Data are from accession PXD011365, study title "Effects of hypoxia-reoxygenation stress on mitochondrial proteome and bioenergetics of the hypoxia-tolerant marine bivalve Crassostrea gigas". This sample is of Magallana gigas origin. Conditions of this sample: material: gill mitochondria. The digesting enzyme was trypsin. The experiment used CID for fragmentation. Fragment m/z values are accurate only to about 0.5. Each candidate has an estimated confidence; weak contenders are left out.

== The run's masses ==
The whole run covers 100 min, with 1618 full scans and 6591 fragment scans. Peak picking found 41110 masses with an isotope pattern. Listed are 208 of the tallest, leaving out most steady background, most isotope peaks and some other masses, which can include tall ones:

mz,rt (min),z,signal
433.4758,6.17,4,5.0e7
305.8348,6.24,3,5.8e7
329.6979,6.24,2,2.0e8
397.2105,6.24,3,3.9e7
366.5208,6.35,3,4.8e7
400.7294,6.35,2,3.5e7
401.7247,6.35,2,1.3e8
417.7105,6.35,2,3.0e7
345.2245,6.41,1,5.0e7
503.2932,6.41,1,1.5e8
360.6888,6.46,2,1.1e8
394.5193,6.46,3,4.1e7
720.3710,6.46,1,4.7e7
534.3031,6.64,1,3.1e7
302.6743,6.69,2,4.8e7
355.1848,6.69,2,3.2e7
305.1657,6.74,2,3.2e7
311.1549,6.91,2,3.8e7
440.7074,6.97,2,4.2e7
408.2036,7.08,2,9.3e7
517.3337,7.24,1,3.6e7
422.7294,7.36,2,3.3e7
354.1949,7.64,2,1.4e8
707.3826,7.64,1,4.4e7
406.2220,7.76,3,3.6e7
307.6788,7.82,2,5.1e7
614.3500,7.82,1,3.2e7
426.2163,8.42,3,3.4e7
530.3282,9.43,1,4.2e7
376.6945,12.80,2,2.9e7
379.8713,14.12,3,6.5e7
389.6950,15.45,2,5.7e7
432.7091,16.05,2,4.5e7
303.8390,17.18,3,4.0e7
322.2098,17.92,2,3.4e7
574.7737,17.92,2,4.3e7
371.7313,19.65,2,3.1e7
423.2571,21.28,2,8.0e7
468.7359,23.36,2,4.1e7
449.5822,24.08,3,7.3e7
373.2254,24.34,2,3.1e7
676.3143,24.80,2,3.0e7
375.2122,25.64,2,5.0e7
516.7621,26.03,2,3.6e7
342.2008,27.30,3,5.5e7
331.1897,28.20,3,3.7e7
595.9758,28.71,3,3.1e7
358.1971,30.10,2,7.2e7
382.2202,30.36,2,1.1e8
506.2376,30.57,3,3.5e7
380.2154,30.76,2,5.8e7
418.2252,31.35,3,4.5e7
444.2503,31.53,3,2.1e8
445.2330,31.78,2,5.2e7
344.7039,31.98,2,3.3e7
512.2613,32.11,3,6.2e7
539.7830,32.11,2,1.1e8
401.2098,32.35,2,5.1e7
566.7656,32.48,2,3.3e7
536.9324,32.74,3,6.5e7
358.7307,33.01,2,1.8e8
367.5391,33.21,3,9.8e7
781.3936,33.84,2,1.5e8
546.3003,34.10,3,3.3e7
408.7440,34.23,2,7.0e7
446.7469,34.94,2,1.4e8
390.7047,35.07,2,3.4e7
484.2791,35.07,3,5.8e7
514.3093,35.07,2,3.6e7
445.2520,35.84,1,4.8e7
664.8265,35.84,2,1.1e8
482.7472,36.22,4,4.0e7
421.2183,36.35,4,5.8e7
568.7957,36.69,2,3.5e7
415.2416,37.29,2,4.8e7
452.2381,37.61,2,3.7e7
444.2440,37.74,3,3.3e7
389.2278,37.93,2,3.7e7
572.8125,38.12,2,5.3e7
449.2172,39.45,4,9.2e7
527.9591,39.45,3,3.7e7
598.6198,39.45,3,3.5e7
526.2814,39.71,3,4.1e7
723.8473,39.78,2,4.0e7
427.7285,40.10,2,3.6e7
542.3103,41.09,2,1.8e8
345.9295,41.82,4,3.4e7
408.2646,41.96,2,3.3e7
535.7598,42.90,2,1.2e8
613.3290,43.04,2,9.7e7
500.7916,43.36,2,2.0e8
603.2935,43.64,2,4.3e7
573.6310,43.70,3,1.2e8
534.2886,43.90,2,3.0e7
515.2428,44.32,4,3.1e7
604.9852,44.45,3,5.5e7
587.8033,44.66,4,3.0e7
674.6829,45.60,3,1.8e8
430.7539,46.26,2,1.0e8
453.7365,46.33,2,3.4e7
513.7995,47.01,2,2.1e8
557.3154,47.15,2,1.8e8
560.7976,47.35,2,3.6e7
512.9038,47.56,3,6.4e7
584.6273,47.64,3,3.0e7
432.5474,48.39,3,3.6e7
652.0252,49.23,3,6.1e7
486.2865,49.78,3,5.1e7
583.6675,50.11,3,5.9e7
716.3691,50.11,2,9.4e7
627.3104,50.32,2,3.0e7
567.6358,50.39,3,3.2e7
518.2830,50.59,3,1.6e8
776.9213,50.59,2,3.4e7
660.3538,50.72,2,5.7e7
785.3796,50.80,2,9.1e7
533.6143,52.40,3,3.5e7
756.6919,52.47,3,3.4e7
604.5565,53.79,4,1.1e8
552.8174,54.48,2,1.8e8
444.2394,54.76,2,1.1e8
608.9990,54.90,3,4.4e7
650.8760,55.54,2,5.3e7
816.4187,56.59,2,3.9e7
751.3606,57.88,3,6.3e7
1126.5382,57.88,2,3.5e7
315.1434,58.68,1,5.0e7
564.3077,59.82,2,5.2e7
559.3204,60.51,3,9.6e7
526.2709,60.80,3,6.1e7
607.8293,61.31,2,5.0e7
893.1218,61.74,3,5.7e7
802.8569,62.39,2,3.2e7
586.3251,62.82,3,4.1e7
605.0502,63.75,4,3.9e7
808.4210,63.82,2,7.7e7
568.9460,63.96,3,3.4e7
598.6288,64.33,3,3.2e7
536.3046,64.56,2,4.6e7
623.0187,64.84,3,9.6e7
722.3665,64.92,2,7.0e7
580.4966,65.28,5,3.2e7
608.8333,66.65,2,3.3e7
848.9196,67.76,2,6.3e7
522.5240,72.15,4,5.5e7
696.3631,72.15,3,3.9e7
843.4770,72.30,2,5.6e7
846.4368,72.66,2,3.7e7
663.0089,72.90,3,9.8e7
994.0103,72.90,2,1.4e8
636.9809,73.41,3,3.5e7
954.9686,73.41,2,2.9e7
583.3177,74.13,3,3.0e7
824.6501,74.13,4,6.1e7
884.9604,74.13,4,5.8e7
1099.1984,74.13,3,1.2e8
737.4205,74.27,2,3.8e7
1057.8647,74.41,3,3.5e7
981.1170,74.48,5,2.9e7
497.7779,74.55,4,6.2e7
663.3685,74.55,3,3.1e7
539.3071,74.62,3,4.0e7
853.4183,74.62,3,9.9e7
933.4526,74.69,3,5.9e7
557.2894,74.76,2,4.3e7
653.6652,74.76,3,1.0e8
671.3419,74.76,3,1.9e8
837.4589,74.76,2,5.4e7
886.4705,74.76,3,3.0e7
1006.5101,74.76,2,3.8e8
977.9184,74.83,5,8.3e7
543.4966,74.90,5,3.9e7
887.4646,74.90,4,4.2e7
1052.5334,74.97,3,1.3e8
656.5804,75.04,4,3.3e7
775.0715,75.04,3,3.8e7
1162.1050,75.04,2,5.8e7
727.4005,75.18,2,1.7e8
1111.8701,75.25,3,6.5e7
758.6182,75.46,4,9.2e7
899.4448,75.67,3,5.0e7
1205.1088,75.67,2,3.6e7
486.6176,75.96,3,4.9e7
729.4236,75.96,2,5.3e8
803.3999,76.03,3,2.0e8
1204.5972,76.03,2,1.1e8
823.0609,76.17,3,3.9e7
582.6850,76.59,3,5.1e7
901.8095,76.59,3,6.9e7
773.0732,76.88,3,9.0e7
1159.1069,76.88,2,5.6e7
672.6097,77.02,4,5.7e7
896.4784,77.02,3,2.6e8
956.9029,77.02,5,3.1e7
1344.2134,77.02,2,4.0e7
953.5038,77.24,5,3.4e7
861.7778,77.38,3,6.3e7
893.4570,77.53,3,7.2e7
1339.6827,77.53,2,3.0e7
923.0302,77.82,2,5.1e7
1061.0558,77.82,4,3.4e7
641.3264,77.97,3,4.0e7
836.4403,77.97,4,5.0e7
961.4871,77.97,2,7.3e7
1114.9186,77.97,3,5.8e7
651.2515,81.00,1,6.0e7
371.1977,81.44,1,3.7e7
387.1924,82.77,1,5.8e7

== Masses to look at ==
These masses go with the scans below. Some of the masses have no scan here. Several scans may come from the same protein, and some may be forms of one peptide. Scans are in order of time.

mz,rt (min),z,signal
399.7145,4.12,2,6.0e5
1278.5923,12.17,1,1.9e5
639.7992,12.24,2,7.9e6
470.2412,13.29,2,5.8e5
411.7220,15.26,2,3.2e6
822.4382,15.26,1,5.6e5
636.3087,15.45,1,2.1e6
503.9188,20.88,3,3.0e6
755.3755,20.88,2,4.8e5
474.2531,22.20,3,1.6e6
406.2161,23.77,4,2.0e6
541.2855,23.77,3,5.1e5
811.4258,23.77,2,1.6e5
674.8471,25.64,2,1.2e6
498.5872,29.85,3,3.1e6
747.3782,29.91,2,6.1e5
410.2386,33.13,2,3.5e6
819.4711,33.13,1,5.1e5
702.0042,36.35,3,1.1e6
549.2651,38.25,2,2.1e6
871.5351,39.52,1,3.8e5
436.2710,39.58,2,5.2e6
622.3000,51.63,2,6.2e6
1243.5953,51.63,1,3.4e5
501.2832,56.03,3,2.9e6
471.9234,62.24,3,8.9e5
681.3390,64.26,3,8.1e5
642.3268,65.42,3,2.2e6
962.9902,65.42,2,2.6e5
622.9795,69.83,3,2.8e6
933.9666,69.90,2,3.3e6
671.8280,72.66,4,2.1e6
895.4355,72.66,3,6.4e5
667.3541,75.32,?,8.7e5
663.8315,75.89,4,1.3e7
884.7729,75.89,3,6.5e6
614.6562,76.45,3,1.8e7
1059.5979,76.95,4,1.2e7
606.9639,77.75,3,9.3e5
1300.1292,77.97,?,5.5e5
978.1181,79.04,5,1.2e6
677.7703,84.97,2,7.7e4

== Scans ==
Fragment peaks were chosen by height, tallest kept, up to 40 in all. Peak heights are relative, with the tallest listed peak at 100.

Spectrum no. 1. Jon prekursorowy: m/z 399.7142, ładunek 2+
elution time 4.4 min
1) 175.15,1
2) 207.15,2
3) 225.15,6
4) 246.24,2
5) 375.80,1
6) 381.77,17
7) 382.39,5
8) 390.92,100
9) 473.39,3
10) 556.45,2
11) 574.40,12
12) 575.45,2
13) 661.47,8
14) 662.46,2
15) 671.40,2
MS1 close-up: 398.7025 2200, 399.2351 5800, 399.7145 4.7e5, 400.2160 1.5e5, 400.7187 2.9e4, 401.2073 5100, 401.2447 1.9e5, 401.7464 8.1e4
Peptide call: HSTGVAAR
Confidence: secure
Peak labels: {"390.92": "p-18^2+", "574.40": "y6", "661.47": "y7", "225.15": "b2", "473.39": "y5", "207.15": "b2-18", "246.24": "y2", "575.45": "y6 13C", "662.46": "y7 13C", "175.15": "y1"}

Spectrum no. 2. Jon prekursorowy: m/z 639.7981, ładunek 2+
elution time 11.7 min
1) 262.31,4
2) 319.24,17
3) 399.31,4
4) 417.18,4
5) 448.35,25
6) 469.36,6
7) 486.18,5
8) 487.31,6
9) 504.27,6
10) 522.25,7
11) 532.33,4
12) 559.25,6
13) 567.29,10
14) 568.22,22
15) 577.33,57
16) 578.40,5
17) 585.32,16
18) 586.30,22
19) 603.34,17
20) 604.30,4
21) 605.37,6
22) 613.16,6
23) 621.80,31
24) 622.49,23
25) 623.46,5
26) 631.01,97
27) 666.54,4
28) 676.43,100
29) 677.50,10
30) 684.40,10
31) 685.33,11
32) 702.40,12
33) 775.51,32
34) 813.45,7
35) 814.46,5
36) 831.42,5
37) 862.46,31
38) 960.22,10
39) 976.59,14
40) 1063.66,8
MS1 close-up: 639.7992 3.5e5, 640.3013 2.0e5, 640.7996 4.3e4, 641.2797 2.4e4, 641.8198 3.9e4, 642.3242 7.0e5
Peptide call: SGASNSVVEEGSR
Confidence: secure
Peak labels: {"676.43": "y6", "631.01": "p-18^2+", "577.33": "y5", "775.51": "y7", "862.46": "y8", "448.35": "y4", "568.22": "y11^2+", "586.30": "b7-17", "319.24": "y3", "603.34": "b7", "585.32": "b7-18", "976.59": "y9", "702.40": "b8", "685.33": "b8-17", "677.50": "y6 13C", "684.40": "b8-18", "1063.66": "y10", "813.45": "b9-18", "487.31": "b6-17", "504.27": "b6", "831.42": "b9", "486.18": "b6-18", "578.40": "y5 13C", "532.33": "y10^2+", "399.31": "b5-18", "262.31": "y2", "604.30": "b7 13C", "417.18": "b5"}

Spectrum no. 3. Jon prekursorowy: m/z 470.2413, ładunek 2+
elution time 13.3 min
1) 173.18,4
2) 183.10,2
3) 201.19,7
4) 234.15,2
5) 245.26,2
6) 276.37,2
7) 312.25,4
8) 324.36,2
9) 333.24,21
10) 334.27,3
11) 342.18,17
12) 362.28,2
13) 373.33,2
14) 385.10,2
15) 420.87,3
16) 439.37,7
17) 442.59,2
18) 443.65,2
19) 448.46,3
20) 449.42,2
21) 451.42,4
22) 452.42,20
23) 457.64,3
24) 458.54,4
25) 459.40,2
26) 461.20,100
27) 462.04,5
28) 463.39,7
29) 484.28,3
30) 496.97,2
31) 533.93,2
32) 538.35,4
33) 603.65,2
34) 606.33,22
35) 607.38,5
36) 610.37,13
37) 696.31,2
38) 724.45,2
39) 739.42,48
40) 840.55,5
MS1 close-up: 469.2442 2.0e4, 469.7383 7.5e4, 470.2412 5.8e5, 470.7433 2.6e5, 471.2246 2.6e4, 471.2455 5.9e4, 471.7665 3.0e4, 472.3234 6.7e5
Peptide call: VTEFTQSK
Confidence: secure
Peak labels: {"461.20": "p-18^2+", "739.42": "y6", "610.37": "y5", "201.19": "b2", "463.39": "y4", "840.55": "y7", "312.25": "b3-18", "173.18": "a2", "420.87": "y7^2+", "234.15": "y2", "362.28": "y3"}

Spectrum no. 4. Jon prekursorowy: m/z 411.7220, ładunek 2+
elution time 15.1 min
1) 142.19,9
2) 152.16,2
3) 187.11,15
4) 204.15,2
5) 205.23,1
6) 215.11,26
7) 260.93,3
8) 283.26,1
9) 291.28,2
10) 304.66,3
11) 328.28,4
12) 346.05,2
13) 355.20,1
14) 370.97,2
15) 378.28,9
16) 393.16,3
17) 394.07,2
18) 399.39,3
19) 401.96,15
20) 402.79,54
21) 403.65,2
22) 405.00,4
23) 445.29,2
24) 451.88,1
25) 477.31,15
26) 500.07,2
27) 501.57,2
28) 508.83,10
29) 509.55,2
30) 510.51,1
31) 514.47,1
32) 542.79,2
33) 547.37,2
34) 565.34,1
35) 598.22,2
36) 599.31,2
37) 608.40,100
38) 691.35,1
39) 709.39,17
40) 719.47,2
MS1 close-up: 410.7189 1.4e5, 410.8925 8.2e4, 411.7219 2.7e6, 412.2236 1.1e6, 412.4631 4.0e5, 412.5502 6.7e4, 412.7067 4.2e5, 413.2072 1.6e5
Peptide call: ITMVSSGK
Confidence: secure
Peak labels: {"608.40": "y6", "402.79": "p-18^2+", "215.11": "b2", "709.39": "y7", "187.11": "a2 or y2-17", "477.31": "y5", "378.28": "y4", "328.28": "b3-18", "304.66": "y6^2+", "445.29": "b4", "204.15": "y2"}

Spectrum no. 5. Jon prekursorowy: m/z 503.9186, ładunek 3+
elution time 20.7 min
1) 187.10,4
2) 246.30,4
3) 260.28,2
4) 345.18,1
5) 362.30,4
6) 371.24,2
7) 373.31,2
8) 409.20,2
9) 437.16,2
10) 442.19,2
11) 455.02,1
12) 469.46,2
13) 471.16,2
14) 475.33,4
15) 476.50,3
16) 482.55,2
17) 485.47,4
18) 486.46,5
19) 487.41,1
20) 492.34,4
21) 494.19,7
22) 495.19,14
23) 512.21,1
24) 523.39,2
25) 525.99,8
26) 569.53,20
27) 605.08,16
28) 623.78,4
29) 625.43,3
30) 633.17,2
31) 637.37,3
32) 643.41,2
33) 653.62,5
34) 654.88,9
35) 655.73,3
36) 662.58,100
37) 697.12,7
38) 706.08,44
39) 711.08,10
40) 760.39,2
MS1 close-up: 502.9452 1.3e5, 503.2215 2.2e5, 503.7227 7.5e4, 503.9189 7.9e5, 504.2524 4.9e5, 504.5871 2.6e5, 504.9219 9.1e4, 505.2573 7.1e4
Peptide call: VSDASGKIEM[Oxidation]TEVK
Confidence: secure
Peak labels: {"662.58": "y12^2+", "706.08": "y13^2+", "569.53": "y10^2+", "605.08": "y11^2+", "525.99": "y9^2+", "187.10": "b2", "246.30": "y2", "633.17": "b12^2+"}

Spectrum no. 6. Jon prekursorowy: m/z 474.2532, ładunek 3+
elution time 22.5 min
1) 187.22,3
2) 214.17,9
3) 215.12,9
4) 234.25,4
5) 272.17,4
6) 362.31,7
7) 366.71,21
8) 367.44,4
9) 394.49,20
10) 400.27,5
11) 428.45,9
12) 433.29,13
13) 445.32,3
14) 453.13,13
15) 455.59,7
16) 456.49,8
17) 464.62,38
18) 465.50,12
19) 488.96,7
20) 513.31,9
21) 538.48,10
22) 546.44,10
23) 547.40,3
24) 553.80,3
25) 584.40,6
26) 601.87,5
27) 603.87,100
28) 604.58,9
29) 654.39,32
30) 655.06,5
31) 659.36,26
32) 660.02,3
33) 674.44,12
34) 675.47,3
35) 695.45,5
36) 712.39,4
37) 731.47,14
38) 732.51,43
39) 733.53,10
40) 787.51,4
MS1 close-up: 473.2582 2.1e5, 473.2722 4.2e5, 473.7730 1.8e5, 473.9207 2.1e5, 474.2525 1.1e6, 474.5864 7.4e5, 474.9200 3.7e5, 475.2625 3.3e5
Peptide call: ITMVSSGKGDVGAAK
Confidence: probable
Peak labels: {"603.87": "y13^2+", "654.39": "y14^2+", "538.48": "y12^2+ or b11^2+", "215.12": "b2", "272.17": "y3-17", "187.22": "a2"}

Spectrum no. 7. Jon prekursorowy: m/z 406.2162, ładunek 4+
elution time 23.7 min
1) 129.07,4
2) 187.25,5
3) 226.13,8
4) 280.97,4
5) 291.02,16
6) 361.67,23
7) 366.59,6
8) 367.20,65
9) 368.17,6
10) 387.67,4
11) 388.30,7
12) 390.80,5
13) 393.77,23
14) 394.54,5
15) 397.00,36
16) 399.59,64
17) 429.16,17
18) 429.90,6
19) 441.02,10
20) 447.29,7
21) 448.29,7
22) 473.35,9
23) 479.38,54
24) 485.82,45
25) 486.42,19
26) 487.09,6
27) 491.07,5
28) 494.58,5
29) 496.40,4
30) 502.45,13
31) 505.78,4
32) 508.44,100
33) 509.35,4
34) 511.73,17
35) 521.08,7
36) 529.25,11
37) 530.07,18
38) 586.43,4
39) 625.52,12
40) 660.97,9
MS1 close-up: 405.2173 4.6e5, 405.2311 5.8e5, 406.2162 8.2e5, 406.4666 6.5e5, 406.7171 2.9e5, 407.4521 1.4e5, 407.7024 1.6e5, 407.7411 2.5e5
Peptide call: VSDASGKIEMTEVKK
Confidence: probable
Peak labels: {"508.44": "y14^3+", "479.38": "y13^3+", "625.52": "y11^2+", "441.02": "y12^3+", "660.97": "y12^2+", "586.43": "y5-18"}

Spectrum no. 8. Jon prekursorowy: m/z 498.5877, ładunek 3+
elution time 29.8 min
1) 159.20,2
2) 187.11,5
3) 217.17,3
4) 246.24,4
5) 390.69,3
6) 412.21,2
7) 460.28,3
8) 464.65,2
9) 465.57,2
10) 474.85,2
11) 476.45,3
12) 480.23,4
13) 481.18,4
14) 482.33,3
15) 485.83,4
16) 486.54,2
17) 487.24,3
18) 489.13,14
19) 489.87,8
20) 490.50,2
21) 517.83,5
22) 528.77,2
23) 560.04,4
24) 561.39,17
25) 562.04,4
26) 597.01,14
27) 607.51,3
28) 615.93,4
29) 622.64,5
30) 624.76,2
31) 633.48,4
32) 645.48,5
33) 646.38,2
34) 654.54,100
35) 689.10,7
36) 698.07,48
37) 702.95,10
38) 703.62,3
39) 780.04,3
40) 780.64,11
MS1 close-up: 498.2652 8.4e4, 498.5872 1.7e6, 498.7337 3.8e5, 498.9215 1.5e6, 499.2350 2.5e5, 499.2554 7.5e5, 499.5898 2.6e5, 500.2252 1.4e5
Compared with scan 5, the neutral mass is about 15.99 Da lighter. Shared peaks include scan 5's b2 and y2. Shifted by that mass, divided by the ion's charge: scan 5's y9^2+ to 517.83, y10^2+ to 561.39, y11^2+ to 597.01, y12^2+ to 654.54, y13^2+ to 698.07.
Peptide call: VSDASGKIEMTEVK
Confidence: secure
Peak labels: {"654.54": "y12^2+", "698.07": "y13^2+", "561.39": "y10^2+", "597.01": "y11^2+", "489.13": "y8^2+ or a6", "645.48": "b7", "517.83": "y9^2+", "187.11": "b2", "246.24": "y2", "476.45": "y4", "607.51": "y5", "460.28": "b5", "159.20": "a2", "646.38": "b7 13C"}

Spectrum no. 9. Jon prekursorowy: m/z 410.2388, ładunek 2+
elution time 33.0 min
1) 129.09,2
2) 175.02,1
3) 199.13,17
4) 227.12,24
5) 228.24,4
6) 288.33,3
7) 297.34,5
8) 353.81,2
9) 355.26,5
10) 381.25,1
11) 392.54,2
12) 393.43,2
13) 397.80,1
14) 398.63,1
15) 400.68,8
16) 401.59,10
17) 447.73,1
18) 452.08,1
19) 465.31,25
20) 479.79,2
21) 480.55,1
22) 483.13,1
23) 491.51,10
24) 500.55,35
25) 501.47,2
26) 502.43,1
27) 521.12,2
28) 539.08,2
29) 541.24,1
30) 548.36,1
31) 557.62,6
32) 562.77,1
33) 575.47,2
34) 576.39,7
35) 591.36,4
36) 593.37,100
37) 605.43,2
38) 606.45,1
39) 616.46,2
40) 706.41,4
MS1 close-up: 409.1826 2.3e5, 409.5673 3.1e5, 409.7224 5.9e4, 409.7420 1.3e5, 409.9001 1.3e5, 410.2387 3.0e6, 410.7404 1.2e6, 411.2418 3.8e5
Peptide call: LLQFNGK
Confidence: secure
Peak labels: {"593.37": "y5", "465.31": "y4", "227.12": "b2", "199.13": "a2", "401.59": "p-18^2+", "576.39": "y5-17", "355.26": "b3", "297.34": "y5^2+", "706.41": "y6", "353.81": "y6^2+"}

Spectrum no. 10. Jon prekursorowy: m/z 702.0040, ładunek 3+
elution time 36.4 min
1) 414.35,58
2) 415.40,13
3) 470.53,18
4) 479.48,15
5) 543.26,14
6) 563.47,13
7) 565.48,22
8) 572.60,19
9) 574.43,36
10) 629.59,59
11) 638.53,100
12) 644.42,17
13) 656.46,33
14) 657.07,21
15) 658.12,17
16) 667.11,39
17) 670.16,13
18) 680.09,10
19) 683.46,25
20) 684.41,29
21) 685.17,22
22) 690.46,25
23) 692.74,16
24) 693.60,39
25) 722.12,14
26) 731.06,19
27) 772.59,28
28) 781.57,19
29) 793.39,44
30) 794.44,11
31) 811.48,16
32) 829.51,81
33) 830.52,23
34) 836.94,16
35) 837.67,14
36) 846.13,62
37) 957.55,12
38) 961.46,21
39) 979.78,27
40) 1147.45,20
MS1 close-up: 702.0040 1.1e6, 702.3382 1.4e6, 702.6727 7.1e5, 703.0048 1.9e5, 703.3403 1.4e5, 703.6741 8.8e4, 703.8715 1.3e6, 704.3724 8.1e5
Peptide call: KESAM[Oxidation]TEPAWQGAGTEPGLK
Confidence: secure
Peak labels: {"638.53": "b11^2+", "829.51": "y9", "846.13": "b16^2+", "414.35": "y4", "793.39": "b7", "693.60": "b13-18^2+", "667.11": "b12^2+", "574.43": "b10^2+", "656.46": "y13^2+", "684.41": "y7-17", "772.59": "y8 or b15-18^2+", "979.78": "b19^2+ or y19-18^2+", "683.46": "y7-18", "830.52": "y9 13C", "565.48": "b10-18^2+", "961.46": "b9", "1147.45": "b10", "731.06": "b14^2+", "781.57": "b15^2+", "572.60": "y11^2+", "644.42": "y6", "811.48": "y9-18", "479.48": "y10^2+", "543.26": "y5", "415.40": "y4 13C", "563.47": "y11-18^2+ or b5", "957.55": "y10", "794.44": "b7 13C"}

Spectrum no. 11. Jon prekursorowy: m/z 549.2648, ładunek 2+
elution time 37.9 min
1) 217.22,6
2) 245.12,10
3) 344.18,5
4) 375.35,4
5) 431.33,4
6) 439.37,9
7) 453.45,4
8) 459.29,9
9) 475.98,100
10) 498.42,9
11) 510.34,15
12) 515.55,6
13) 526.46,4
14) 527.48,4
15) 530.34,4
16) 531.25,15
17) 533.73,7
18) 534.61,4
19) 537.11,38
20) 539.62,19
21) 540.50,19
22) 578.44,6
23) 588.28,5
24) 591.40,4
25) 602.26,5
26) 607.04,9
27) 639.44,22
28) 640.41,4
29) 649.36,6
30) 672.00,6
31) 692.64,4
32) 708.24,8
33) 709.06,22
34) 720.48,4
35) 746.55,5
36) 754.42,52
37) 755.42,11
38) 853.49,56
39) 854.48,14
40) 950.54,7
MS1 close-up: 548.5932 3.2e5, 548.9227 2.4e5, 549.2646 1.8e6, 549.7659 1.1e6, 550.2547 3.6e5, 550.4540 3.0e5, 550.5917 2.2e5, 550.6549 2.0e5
Peptide call: FPVDEATYR
Confidence: secure
Peak labels: {"475.98": "y8^2+", "853.49": "y7", "754.42": "y6", "639.44": "y5", "510.34": "y4", "854.48": "y7 13C", "755.42": "y6 13C", "245.12": "b2", "439.37": "y3", "459.29": "b4", "950.54": "y8", "217.22": "a2", "344.18": "b3", "588.28": "b5", "640.41": "y5 13C", "431.33": "a4"}

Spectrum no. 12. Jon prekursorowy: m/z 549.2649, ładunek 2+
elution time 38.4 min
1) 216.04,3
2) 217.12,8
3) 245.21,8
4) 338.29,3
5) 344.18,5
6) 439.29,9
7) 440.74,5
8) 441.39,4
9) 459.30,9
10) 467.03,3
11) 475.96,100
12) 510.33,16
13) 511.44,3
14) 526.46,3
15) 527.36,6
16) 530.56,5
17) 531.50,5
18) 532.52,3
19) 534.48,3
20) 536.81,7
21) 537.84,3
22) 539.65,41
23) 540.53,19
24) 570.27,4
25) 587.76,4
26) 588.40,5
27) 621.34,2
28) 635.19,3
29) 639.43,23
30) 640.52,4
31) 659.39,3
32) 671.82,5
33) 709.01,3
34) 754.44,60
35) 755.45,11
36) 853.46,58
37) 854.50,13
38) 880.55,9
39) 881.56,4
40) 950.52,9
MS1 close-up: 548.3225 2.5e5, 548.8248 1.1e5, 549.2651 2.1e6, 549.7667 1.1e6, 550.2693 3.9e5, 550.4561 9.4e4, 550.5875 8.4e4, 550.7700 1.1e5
Same precursor as scan 11. Shared peaks include that scan's b5, y3, y4, y5, y6, y7, y8 and y8^2+.
Peptide call: FPVDEATYR
Confidence: secure
Peak labels: {"475.96": "y8^2+", "754.44": "y6", "853.46": "y7", "639.43": "y5", "510.33": "y4", "854.50": "y7 13C", "755.45": "y6 13C", "950.52": "y8", "459.30": "b4", "439.29": "y3", "245.21": "b2", "217.12": "a2", "344.18": "b3", "588.40": "b5", "640.52": "y5 13C", "441.39": "b4-18", "570.27": "b5-18", "338.29": "y2", "659.39": "b6", "511.44": "y4 13C", "621.34": "y5-18"}

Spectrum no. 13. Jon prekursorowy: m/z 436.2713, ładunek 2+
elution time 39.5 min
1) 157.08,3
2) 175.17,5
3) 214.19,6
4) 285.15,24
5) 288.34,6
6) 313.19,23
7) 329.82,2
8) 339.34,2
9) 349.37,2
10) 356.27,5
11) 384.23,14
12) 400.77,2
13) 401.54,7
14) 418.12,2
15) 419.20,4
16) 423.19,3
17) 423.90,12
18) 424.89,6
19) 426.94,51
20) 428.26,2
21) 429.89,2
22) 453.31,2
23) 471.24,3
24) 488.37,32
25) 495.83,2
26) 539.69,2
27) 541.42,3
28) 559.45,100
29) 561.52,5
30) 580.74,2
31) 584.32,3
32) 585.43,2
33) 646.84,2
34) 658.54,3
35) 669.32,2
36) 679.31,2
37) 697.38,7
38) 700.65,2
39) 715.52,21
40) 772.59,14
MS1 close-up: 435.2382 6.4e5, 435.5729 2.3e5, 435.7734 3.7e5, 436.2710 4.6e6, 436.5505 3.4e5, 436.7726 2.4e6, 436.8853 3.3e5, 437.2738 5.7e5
Peptide call: VGGVASLIR
Confidence: secure
Peak labels: {"559.45": "y5", "426.94": "p-18^2+", "488.37": "y4", "285.15": "a4", "313.19": "b4", "715.52": "y7", "384.23": "b5", "772.59": "y8", "401.54": "y3", "288.34": "y2", "214.19": "b3", "175.17": "y1", "356.27": "a5", "471.24": "b6", "658.54": "y6", "584.32": "b7", "541.42": "y5-18", "453.31": "b6-18"}

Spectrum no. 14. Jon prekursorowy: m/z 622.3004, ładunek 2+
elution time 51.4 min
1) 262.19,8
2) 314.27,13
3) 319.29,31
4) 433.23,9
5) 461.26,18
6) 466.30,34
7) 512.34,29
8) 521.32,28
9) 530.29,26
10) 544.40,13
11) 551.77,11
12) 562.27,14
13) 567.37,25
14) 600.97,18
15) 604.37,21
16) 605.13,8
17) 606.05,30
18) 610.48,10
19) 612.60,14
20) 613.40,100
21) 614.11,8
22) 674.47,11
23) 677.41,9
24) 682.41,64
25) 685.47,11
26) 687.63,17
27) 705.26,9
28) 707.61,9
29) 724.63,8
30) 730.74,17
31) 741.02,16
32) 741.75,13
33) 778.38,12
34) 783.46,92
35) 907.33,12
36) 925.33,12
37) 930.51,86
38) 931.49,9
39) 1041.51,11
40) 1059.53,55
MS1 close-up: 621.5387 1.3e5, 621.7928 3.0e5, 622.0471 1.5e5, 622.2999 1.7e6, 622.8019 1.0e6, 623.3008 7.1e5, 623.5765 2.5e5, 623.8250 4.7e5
Peptide call: LAEFTDTFGSR
Confidence: secure
Peak labels: {"613.40": "p-18^2+", "783.46": "y7", "930.51": "y8", "682.41": "y6", "1059.53": "y9", "466.30": "y4", "319.29": "y3", "530.29": "y9^2+", "567.37": "y5", "461.26": "b4", "562.27": "b5", "314.27": "b3", "544.40": "b5-18", "778.38": "b7", "1041.51": "y9-18 or a10", "433.23": "a4", "677.41": "b6", "931.49": "y8 13C", "262.19": "y2"}

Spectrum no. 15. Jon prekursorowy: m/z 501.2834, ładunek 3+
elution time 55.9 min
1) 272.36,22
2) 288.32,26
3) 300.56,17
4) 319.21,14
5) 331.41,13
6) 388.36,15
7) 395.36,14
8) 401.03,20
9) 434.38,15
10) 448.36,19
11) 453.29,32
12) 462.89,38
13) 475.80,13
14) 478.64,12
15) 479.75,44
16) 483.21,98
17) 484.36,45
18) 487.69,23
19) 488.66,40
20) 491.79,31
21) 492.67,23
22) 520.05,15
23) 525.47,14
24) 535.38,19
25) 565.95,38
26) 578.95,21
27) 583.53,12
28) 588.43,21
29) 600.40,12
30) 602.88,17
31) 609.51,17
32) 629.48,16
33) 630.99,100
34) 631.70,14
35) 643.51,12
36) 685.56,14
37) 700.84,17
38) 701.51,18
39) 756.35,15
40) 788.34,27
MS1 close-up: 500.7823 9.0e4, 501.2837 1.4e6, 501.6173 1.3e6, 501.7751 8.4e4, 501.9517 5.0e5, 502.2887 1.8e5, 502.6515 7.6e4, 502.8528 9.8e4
Peptide call: unidentified

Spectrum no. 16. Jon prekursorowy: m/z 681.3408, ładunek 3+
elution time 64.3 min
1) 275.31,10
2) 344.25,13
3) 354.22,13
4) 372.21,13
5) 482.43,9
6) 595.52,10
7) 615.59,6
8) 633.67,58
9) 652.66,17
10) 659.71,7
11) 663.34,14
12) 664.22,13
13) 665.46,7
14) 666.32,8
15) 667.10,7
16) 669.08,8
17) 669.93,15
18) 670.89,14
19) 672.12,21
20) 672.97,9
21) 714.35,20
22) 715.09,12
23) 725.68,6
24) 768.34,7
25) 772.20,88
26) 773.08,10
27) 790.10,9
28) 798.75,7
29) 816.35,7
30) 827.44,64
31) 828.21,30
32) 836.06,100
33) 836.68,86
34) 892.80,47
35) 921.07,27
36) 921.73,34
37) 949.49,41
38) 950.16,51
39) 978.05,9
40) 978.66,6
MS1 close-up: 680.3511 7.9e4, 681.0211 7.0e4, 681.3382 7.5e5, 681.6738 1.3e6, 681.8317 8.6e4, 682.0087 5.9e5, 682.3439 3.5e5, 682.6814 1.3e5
Peptide call: SGGGLQDSYLDEGFLLDKK
Confidence: secure
Peak labels: {"836.06": "y14^2+", "772.20": "y13^2+", "633.67": "y17^3+", "892.80": "y15^2+", "949.49": "y8 or y17^2+", "921.07": "y16^2+", "652.66": "y18^3+", "354.22": "b5-18", "372.21": "b5", "344.25": "a5", "595.52": "y15^3+", "275.31": "y2", "978.05": "y18^2+"}

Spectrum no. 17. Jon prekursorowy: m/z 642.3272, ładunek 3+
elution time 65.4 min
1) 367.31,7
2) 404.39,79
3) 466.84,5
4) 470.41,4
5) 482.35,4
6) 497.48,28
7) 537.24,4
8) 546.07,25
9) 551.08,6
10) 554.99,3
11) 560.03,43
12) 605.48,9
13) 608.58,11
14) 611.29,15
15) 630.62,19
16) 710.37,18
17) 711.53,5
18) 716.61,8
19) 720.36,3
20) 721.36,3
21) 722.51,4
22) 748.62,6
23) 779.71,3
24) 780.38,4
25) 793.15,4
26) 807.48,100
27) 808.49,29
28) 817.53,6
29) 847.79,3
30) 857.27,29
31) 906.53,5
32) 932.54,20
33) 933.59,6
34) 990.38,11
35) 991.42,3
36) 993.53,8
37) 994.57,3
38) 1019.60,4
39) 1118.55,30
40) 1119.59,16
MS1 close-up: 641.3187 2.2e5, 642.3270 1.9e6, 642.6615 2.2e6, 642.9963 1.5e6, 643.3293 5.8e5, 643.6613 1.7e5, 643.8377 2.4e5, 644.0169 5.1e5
Peptide call: IVKFEVTDWPVEDYGK
Confidence: secure
Peak labels: {"807.48": "y7", "404.39": "y7^2+", "560.03": "b9^2+", "1118.55": "b9", "808.49": "y7 13C", "857.27": "y14^2+", "497.48": "y8^2+", "932.54": "b8", "710.37": "y6", "1119.59": "b9 13C", "611.29": "y5", "608.58": "b10^2+", "605.48": "y10^2+", "716.61": "b6", "993.53": "y8", "367.31": "y3", "933.59": "b8 13C", "817.53": "b7", "711.53": "y6 13C", "466.84": "b8^2+", "906.53": "y15^2+", "793.15": "y13^2+", "470.41": "b4-18", "482.35": "y4", "722.51": "b12^2+", "554.99": "y9^2+", "994.57": "y8 13C"}

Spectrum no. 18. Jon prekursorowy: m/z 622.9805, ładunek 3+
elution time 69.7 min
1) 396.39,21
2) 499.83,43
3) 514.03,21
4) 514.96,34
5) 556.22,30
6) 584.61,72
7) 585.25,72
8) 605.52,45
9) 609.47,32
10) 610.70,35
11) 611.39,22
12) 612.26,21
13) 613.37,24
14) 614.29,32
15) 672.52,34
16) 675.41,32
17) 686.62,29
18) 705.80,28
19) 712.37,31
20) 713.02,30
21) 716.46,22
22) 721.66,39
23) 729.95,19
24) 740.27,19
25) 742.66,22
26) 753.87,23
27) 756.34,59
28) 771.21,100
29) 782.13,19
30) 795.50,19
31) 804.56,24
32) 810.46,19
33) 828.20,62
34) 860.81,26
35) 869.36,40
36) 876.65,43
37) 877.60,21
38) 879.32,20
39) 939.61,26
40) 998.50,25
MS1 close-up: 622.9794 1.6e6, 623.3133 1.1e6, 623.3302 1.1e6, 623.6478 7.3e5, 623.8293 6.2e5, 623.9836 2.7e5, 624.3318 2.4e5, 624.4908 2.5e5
Peptide call: IAGSQNLENAIDYMVTK
Confidence: probable
Peak labels: {"756.34": "y6", "499.83": "b10^2+", "869.36": "y7", "614.29": "b12^2+", "556.22": "b11^2+", "705.80": "y12^2+", "860.81": "b16^2+", "998.50": "b10", "804.56": "y14-18^2+", "810.46": "b15^2+"}

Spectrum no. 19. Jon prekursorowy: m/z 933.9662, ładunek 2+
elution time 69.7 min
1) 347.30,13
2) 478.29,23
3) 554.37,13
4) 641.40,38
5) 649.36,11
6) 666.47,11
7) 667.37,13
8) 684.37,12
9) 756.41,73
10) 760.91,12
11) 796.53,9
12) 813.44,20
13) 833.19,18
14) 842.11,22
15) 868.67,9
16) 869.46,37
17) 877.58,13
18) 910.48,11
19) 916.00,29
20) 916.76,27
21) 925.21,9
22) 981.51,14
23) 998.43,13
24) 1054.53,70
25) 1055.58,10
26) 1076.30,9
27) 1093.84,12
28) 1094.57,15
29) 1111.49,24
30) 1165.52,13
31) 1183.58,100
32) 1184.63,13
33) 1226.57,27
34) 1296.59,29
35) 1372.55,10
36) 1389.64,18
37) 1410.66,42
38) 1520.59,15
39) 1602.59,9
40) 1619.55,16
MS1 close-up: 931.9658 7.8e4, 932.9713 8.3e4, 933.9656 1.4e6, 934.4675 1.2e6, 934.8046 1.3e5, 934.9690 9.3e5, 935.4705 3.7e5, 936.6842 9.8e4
Same neutral mass as scan 18, at another charge and at about the same time. Recurring here: that scan's b10, y6 and y7.
Peptide call: IAGSQNLENAIDYMVTK
Confidence: secure
Peak labels: {"1183.58": "y10", "756.41": "y6", "1054.53": "y9", "1410.66": "y12", "641.40": "y5", "869.46": "y7", "1296.59": "y11", "1226.57": "b12", "1111.49": "b11", "478.29": "y4", "842.11": "y15^2+", "813.44": "b8 or y14^2+", "1389.64": "b13", "1094.57": "b11-17", "1520.59": "b14", "981.51": "b10-17", "1184.63": "y10 13C", "554.37": "b6-17", "667.37": "b7-17", "877.58": "y16^2+", "998.43": "b10", "347.30": "y3", "1165.52": "y10-18", "684.37": "b7", "910.48": "b9-17", "666.47": "b7-18", "1055.58": "y9 13C", "1372.55": "b13-17", "925.21": "p-18^2+"}

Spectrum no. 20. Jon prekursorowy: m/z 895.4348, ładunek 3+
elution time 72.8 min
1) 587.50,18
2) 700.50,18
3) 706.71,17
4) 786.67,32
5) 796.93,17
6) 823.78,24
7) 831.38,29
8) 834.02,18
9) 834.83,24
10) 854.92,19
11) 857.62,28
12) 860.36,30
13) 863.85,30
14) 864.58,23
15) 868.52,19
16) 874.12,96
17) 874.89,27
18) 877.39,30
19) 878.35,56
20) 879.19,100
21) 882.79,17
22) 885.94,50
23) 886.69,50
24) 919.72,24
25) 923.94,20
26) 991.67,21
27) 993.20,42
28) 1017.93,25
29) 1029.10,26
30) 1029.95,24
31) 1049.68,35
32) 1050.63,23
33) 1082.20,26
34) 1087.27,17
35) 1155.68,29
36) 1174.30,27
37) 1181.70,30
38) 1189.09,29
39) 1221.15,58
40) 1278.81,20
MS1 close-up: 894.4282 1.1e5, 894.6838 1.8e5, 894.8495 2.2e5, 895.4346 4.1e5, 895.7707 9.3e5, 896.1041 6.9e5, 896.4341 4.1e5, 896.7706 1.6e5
Peptide call: KADAWKDYQDAAM[Oxidation]VDM[Oxidation]ILETLPK
Confidence: probable
Peak labels: {"1221.15": "b21^2+", "993.20": "y17^2+ or b17^2+", "1049.68": "b18^2+", "1155.68": "b20-18^2+", "1278.81": "y22^2+", "700.50": "y6 or b6", "587.50": "y5"}

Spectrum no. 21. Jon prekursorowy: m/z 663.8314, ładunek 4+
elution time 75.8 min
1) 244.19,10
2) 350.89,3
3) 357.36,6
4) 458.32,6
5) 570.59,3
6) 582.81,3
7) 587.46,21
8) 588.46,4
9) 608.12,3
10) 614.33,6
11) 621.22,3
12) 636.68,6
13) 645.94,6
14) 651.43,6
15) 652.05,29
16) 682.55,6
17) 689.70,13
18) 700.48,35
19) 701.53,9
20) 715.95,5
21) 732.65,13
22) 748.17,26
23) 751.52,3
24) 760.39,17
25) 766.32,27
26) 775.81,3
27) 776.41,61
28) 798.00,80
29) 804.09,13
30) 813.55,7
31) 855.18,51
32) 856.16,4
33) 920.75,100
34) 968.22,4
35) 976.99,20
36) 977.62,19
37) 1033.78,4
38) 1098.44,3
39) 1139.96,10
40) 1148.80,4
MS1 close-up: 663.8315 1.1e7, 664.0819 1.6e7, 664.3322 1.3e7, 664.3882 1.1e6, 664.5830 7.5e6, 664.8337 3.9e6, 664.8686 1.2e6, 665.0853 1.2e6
Peptide call: KADAWKDYQDAAMVDMILETLPK
Confidence: secure
Peak labels: {"920.75": "b16^2+", "855.18": "b15^2+", "700.48": "y6 or b6", "652.05": "b17^3+", "766.32": "b20^3+", "748.17": "b13^2+", "587.46": "y5", "976.99": "b17^2+ or y17^2+", "760.39": "b20-18^3+ or b20-17^3+", "732.65": "b19^3+", "689.70": "b18^3+", "804.09": "b21^3+", "1139.96": "b20-18^2+ or b20-17^2+", "244.19": "y2", "813.55": "y7", "357.36": "y3", "458.32": "y4", "588.46": "y5 13C", "1148.80": "b20^2+", "1033.78": "b18^2+"}

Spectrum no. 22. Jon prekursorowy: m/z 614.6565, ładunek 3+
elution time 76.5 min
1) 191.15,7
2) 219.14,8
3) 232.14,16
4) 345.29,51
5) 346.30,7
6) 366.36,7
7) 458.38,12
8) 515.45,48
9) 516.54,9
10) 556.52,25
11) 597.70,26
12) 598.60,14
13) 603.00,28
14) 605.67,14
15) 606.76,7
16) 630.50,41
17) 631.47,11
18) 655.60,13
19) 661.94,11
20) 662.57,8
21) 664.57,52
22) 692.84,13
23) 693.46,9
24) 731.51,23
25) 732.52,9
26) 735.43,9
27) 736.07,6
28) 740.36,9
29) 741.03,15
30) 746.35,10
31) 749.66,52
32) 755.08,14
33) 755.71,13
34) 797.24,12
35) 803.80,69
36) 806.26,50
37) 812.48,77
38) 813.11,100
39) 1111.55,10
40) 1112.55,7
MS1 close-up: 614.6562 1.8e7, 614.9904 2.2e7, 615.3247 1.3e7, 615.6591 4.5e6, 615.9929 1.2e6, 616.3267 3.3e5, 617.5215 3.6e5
Peptide call: AFDWLHIDLTDGILGR
Confidence: secure
Peak labels: {"812.48": "y14^2+", "749.66": "b13^2+", "664.57": "b11^2+", "345.29": "y3", "806.26": "b14^2+", "515.45": "y5", "630.50": "y6", "556.52": "b9^2+", "731.51": "y7", "232.14": "y2", "605.67": "y11^2+", "755.08": "y13^2+", "655.60": "b11-18^2+", "692.84": "b12^2+", "797.24": "b14-18^2+", "458.38": "y4", "631.47": "y6 13C", "661.94": "y12^2+", "1111.55": "b9", "740.36": "b13-18^2+", "516.54": "y5 13C", "732.52": "y7 13C", "219.14": "b2", "366.36": "y7^2+", "191.15": "a2", "1112.55": "b9 13C"}

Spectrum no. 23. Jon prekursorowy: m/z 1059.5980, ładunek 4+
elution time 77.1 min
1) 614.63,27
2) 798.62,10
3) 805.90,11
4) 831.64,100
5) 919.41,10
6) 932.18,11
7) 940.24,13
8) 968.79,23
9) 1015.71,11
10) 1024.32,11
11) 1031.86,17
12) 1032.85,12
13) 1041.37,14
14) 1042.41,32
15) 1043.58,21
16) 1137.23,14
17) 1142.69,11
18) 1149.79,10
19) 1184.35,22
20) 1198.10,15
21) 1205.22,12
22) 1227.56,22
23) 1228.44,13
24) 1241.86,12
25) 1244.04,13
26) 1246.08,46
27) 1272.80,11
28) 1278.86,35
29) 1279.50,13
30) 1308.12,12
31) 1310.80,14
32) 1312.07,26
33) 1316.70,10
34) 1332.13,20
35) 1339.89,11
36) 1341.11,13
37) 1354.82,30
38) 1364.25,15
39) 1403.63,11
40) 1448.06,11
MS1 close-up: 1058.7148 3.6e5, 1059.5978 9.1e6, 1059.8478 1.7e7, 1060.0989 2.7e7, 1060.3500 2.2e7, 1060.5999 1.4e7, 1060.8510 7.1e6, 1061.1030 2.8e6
Peptide call: unknown

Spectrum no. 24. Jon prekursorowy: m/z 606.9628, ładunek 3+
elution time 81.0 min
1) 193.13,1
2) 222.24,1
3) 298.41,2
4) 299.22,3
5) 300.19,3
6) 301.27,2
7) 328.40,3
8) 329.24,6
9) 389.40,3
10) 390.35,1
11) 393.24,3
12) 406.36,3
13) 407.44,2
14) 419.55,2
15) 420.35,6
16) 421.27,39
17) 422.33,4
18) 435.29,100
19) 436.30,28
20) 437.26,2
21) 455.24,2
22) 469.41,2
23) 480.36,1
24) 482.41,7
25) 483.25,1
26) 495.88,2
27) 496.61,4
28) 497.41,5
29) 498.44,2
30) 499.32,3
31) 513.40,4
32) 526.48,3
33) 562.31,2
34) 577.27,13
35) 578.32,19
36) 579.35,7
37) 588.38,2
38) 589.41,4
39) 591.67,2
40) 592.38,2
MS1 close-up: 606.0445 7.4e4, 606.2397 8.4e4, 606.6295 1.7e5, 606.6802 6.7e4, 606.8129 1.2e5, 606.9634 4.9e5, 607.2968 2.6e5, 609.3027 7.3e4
Peptide call: no reliable match

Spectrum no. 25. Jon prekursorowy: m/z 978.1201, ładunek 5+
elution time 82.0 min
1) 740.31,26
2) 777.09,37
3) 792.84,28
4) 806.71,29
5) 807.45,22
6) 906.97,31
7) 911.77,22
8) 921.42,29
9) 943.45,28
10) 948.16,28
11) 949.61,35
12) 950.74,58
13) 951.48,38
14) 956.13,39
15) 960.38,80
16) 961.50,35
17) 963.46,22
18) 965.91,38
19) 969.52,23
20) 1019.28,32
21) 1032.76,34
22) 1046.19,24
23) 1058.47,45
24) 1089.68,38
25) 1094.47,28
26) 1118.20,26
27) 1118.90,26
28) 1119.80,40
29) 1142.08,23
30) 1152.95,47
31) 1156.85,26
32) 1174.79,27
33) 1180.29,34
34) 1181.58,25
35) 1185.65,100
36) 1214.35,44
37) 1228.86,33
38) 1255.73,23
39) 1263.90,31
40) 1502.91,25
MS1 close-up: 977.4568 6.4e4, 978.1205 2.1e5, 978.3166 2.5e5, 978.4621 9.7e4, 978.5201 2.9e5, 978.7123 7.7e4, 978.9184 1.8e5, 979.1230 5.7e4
Peptide call: no reliable match

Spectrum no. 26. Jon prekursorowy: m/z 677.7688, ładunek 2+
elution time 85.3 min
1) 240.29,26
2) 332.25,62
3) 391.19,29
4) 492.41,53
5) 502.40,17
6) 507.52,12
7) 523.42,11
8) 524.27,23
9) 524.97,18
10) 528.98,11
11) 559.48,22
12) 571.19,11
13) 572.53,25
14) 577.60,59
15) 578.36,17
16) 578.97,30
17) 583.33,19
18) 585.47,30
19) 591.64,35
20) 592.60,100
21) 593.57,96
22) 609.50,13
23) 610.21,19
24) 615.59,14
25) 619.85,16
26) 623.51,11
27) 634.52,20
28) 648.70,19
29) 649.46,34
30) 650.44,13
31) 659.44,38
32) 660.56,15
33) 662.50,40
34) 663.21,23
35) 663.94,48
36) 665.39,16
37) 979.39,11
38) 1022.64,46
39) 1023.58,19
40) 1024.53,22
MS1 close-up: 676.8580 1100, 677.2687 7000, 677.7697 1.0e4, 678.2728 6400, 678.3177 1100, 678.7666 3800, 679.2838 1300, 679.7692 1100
Peptide call: none found

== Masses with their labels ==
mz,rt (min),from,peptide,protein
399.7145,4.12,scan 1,HSTGVAAR,AAA+ ATPase domain-containing protein (A0A8W8KGB7)
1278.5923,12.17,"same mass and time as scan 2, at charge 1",SGASNSVVEEGSR,Actin-modulator (A0A8W8LQ59)
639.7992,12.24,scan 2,SGASNSVVEEGSR,Actin-modulator (A0A8W8LQ59)
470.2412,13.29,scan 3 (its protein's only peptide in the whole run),VTEFTQSK,Uncharacterized protein (A0A8W8M752) (rests on one peptide)
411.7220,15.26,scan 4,ITMVSSGK,Band 7 domain-containing protein (A0A8W8L6N7)
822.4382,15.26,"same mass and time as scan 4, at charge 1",ITMVSSGK,Band 7 domain-containing protein (A0A8W8L6N7)
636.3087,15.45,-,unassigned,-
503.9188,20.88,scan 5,VSDASGKIEM[Oxidation]TEVK,Actin-modulator (A0A8W8LQ59)
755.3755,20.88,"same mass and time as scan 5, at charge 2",VSDASGKIEM[Oxidation]TEVK,Actin-modulator (A0A8W8LQ59)
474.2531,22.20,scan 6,ITMVSSGKGDVGAAK,Band 7 domain-containing protein (A0A8W8L6N7)
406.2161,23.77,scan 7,VSDASGKIEMTEVKK,Actin-modulator (A0A8W8LQ59)
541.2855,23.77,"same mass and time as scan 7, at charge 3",VSDASGKIEMTEVKK,Actin-modulator (A0A8W8LQ59)
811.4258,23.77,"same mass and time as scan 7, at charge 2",VSDASGKIEMTEVKK,Actin-modulator (A0A8W8LQ59)
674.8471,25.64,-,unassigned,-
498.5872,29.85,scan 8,VSDASGKIEMTEVK,Actin-modulator (A0A8W8LQ59)
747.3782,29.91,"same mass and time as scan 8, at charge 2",VSDASGKIEMTEVK,Actin-modulator (A0A8W8LQ59)
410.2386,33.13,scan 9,LLQFNGK,Actin-modulator (A0A8W8LQ59)
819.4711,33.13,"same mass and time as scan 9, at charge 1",LLQFNGK,Actin-modulator (A0A8W8LQ59)
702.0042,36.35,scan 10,KESAM[Oxidation]TEPAWQGAGTEPGLK,Actin-modulator (A0A8W8LQ59)
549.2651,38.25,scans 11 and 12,FPVDEATYR,Extracellular superoxide dismutase [Cu-Zn] (K1QPY8)
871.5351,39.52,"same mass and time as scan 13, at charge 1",VGGVASLIR,Carboxypeptidase Q (A0A8W8HW00)
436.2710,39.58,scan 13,VGGVASLIR,Carboxypeptidase Q (A0A8W8HW00)
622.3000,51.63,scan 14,LAEFTDTFGSR,Carboxypeptidase Q (A0A8W8HW00)
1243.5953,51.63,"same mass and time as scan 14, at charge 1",LAEFTDTFGSR,Carboxypeptidase Q (A0A8W8HW00)
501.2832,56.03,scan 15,unassigned,-
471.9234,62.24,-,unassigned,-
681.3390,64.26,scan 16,SGGGLQDSYLDEGFLLDKK,T-complex protein 1 subunit beta (A0A8W8JI02)
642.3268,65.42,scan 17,IVKFEVTDWPVEDYGK,Actin-modulator (A0A8W8LQ59)
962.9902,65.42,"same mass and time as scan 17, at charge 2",IVKFEVTDWPVEDYGK,Actin-modulator (A0A8W8LQ59)
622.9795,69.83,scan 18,IAGSQNLENAIDYMVTK,Carboxypeptidase Q (A0A8W8HW00)
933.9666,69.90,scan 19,IAGSQNLENAIDYMVTK,Carboxypeptidase Q (A0A8W8HW00)
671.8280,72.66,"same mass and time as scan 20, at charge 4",KADAWKDYQDAAM[Oxidation]VDM[Oxidation]ILETLPK,Band 7 domain-containing protein (A0A8W8L6N7)
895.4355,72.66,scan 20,KADAWKDYQDAAM[Oxidation]VDM[Oxidation]ILETLPK,Band 7 domain-containing protein (A0A8W8L6N7)
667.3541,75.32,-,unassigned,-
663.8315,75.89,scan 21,KADAWKDYQDAAMVDMILETLPK,Band 7 domain-containing protein (A0A8W8L6N7)
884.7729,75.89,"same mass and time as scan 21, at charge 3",KADAWKDYQDAAMVDMILETLPK,Band 7 domain-containing protein (A0A8W8L6N7)
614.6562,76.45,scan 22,AFDWLHIDLTDGILGR,Extracellular superoxide dismutase [Cu-Zn] (K1QPY8)
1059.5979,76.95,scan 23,unassigned,-
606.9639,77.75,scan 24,unassigned,-
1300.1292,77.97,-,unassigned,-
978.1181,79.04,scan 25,unassigned,-
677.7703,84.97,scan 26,unassigned,-

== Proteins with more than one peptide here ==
- Scans 2, 5, 7, 8, 9, 10 and 17: 6 peptides of Actin-modulator (A0A8W8LQ59, Magallana gigas). These scans cover residues 30-49, 53-68, 168-174, 232-244 and 275-289 of its 362 residues.
- Scans 4, 6, 20 and 21: 3 peptides of Band 7 domain-containing protein (A0A8W8L6N7, Magallana gigas). These scans cover residues 351-373 and 388-402 of its 436 residues.
- Scans 11, 12 and 22: 2 peptides of Extracellular superoxide dismutase [Cu-Zn] (CGI_10018834, K1QPY8, Magallana gigas). These scans cover residues 17-25 and 384-399 of its 427 residues.
- Scans 13, 14, 18 and 19: 3 peptides of Carboxypeptidase Q (A0A8W8HW00, Magallana gigas). These scans cover residues 63-90 and 193-201 of its 467 residues.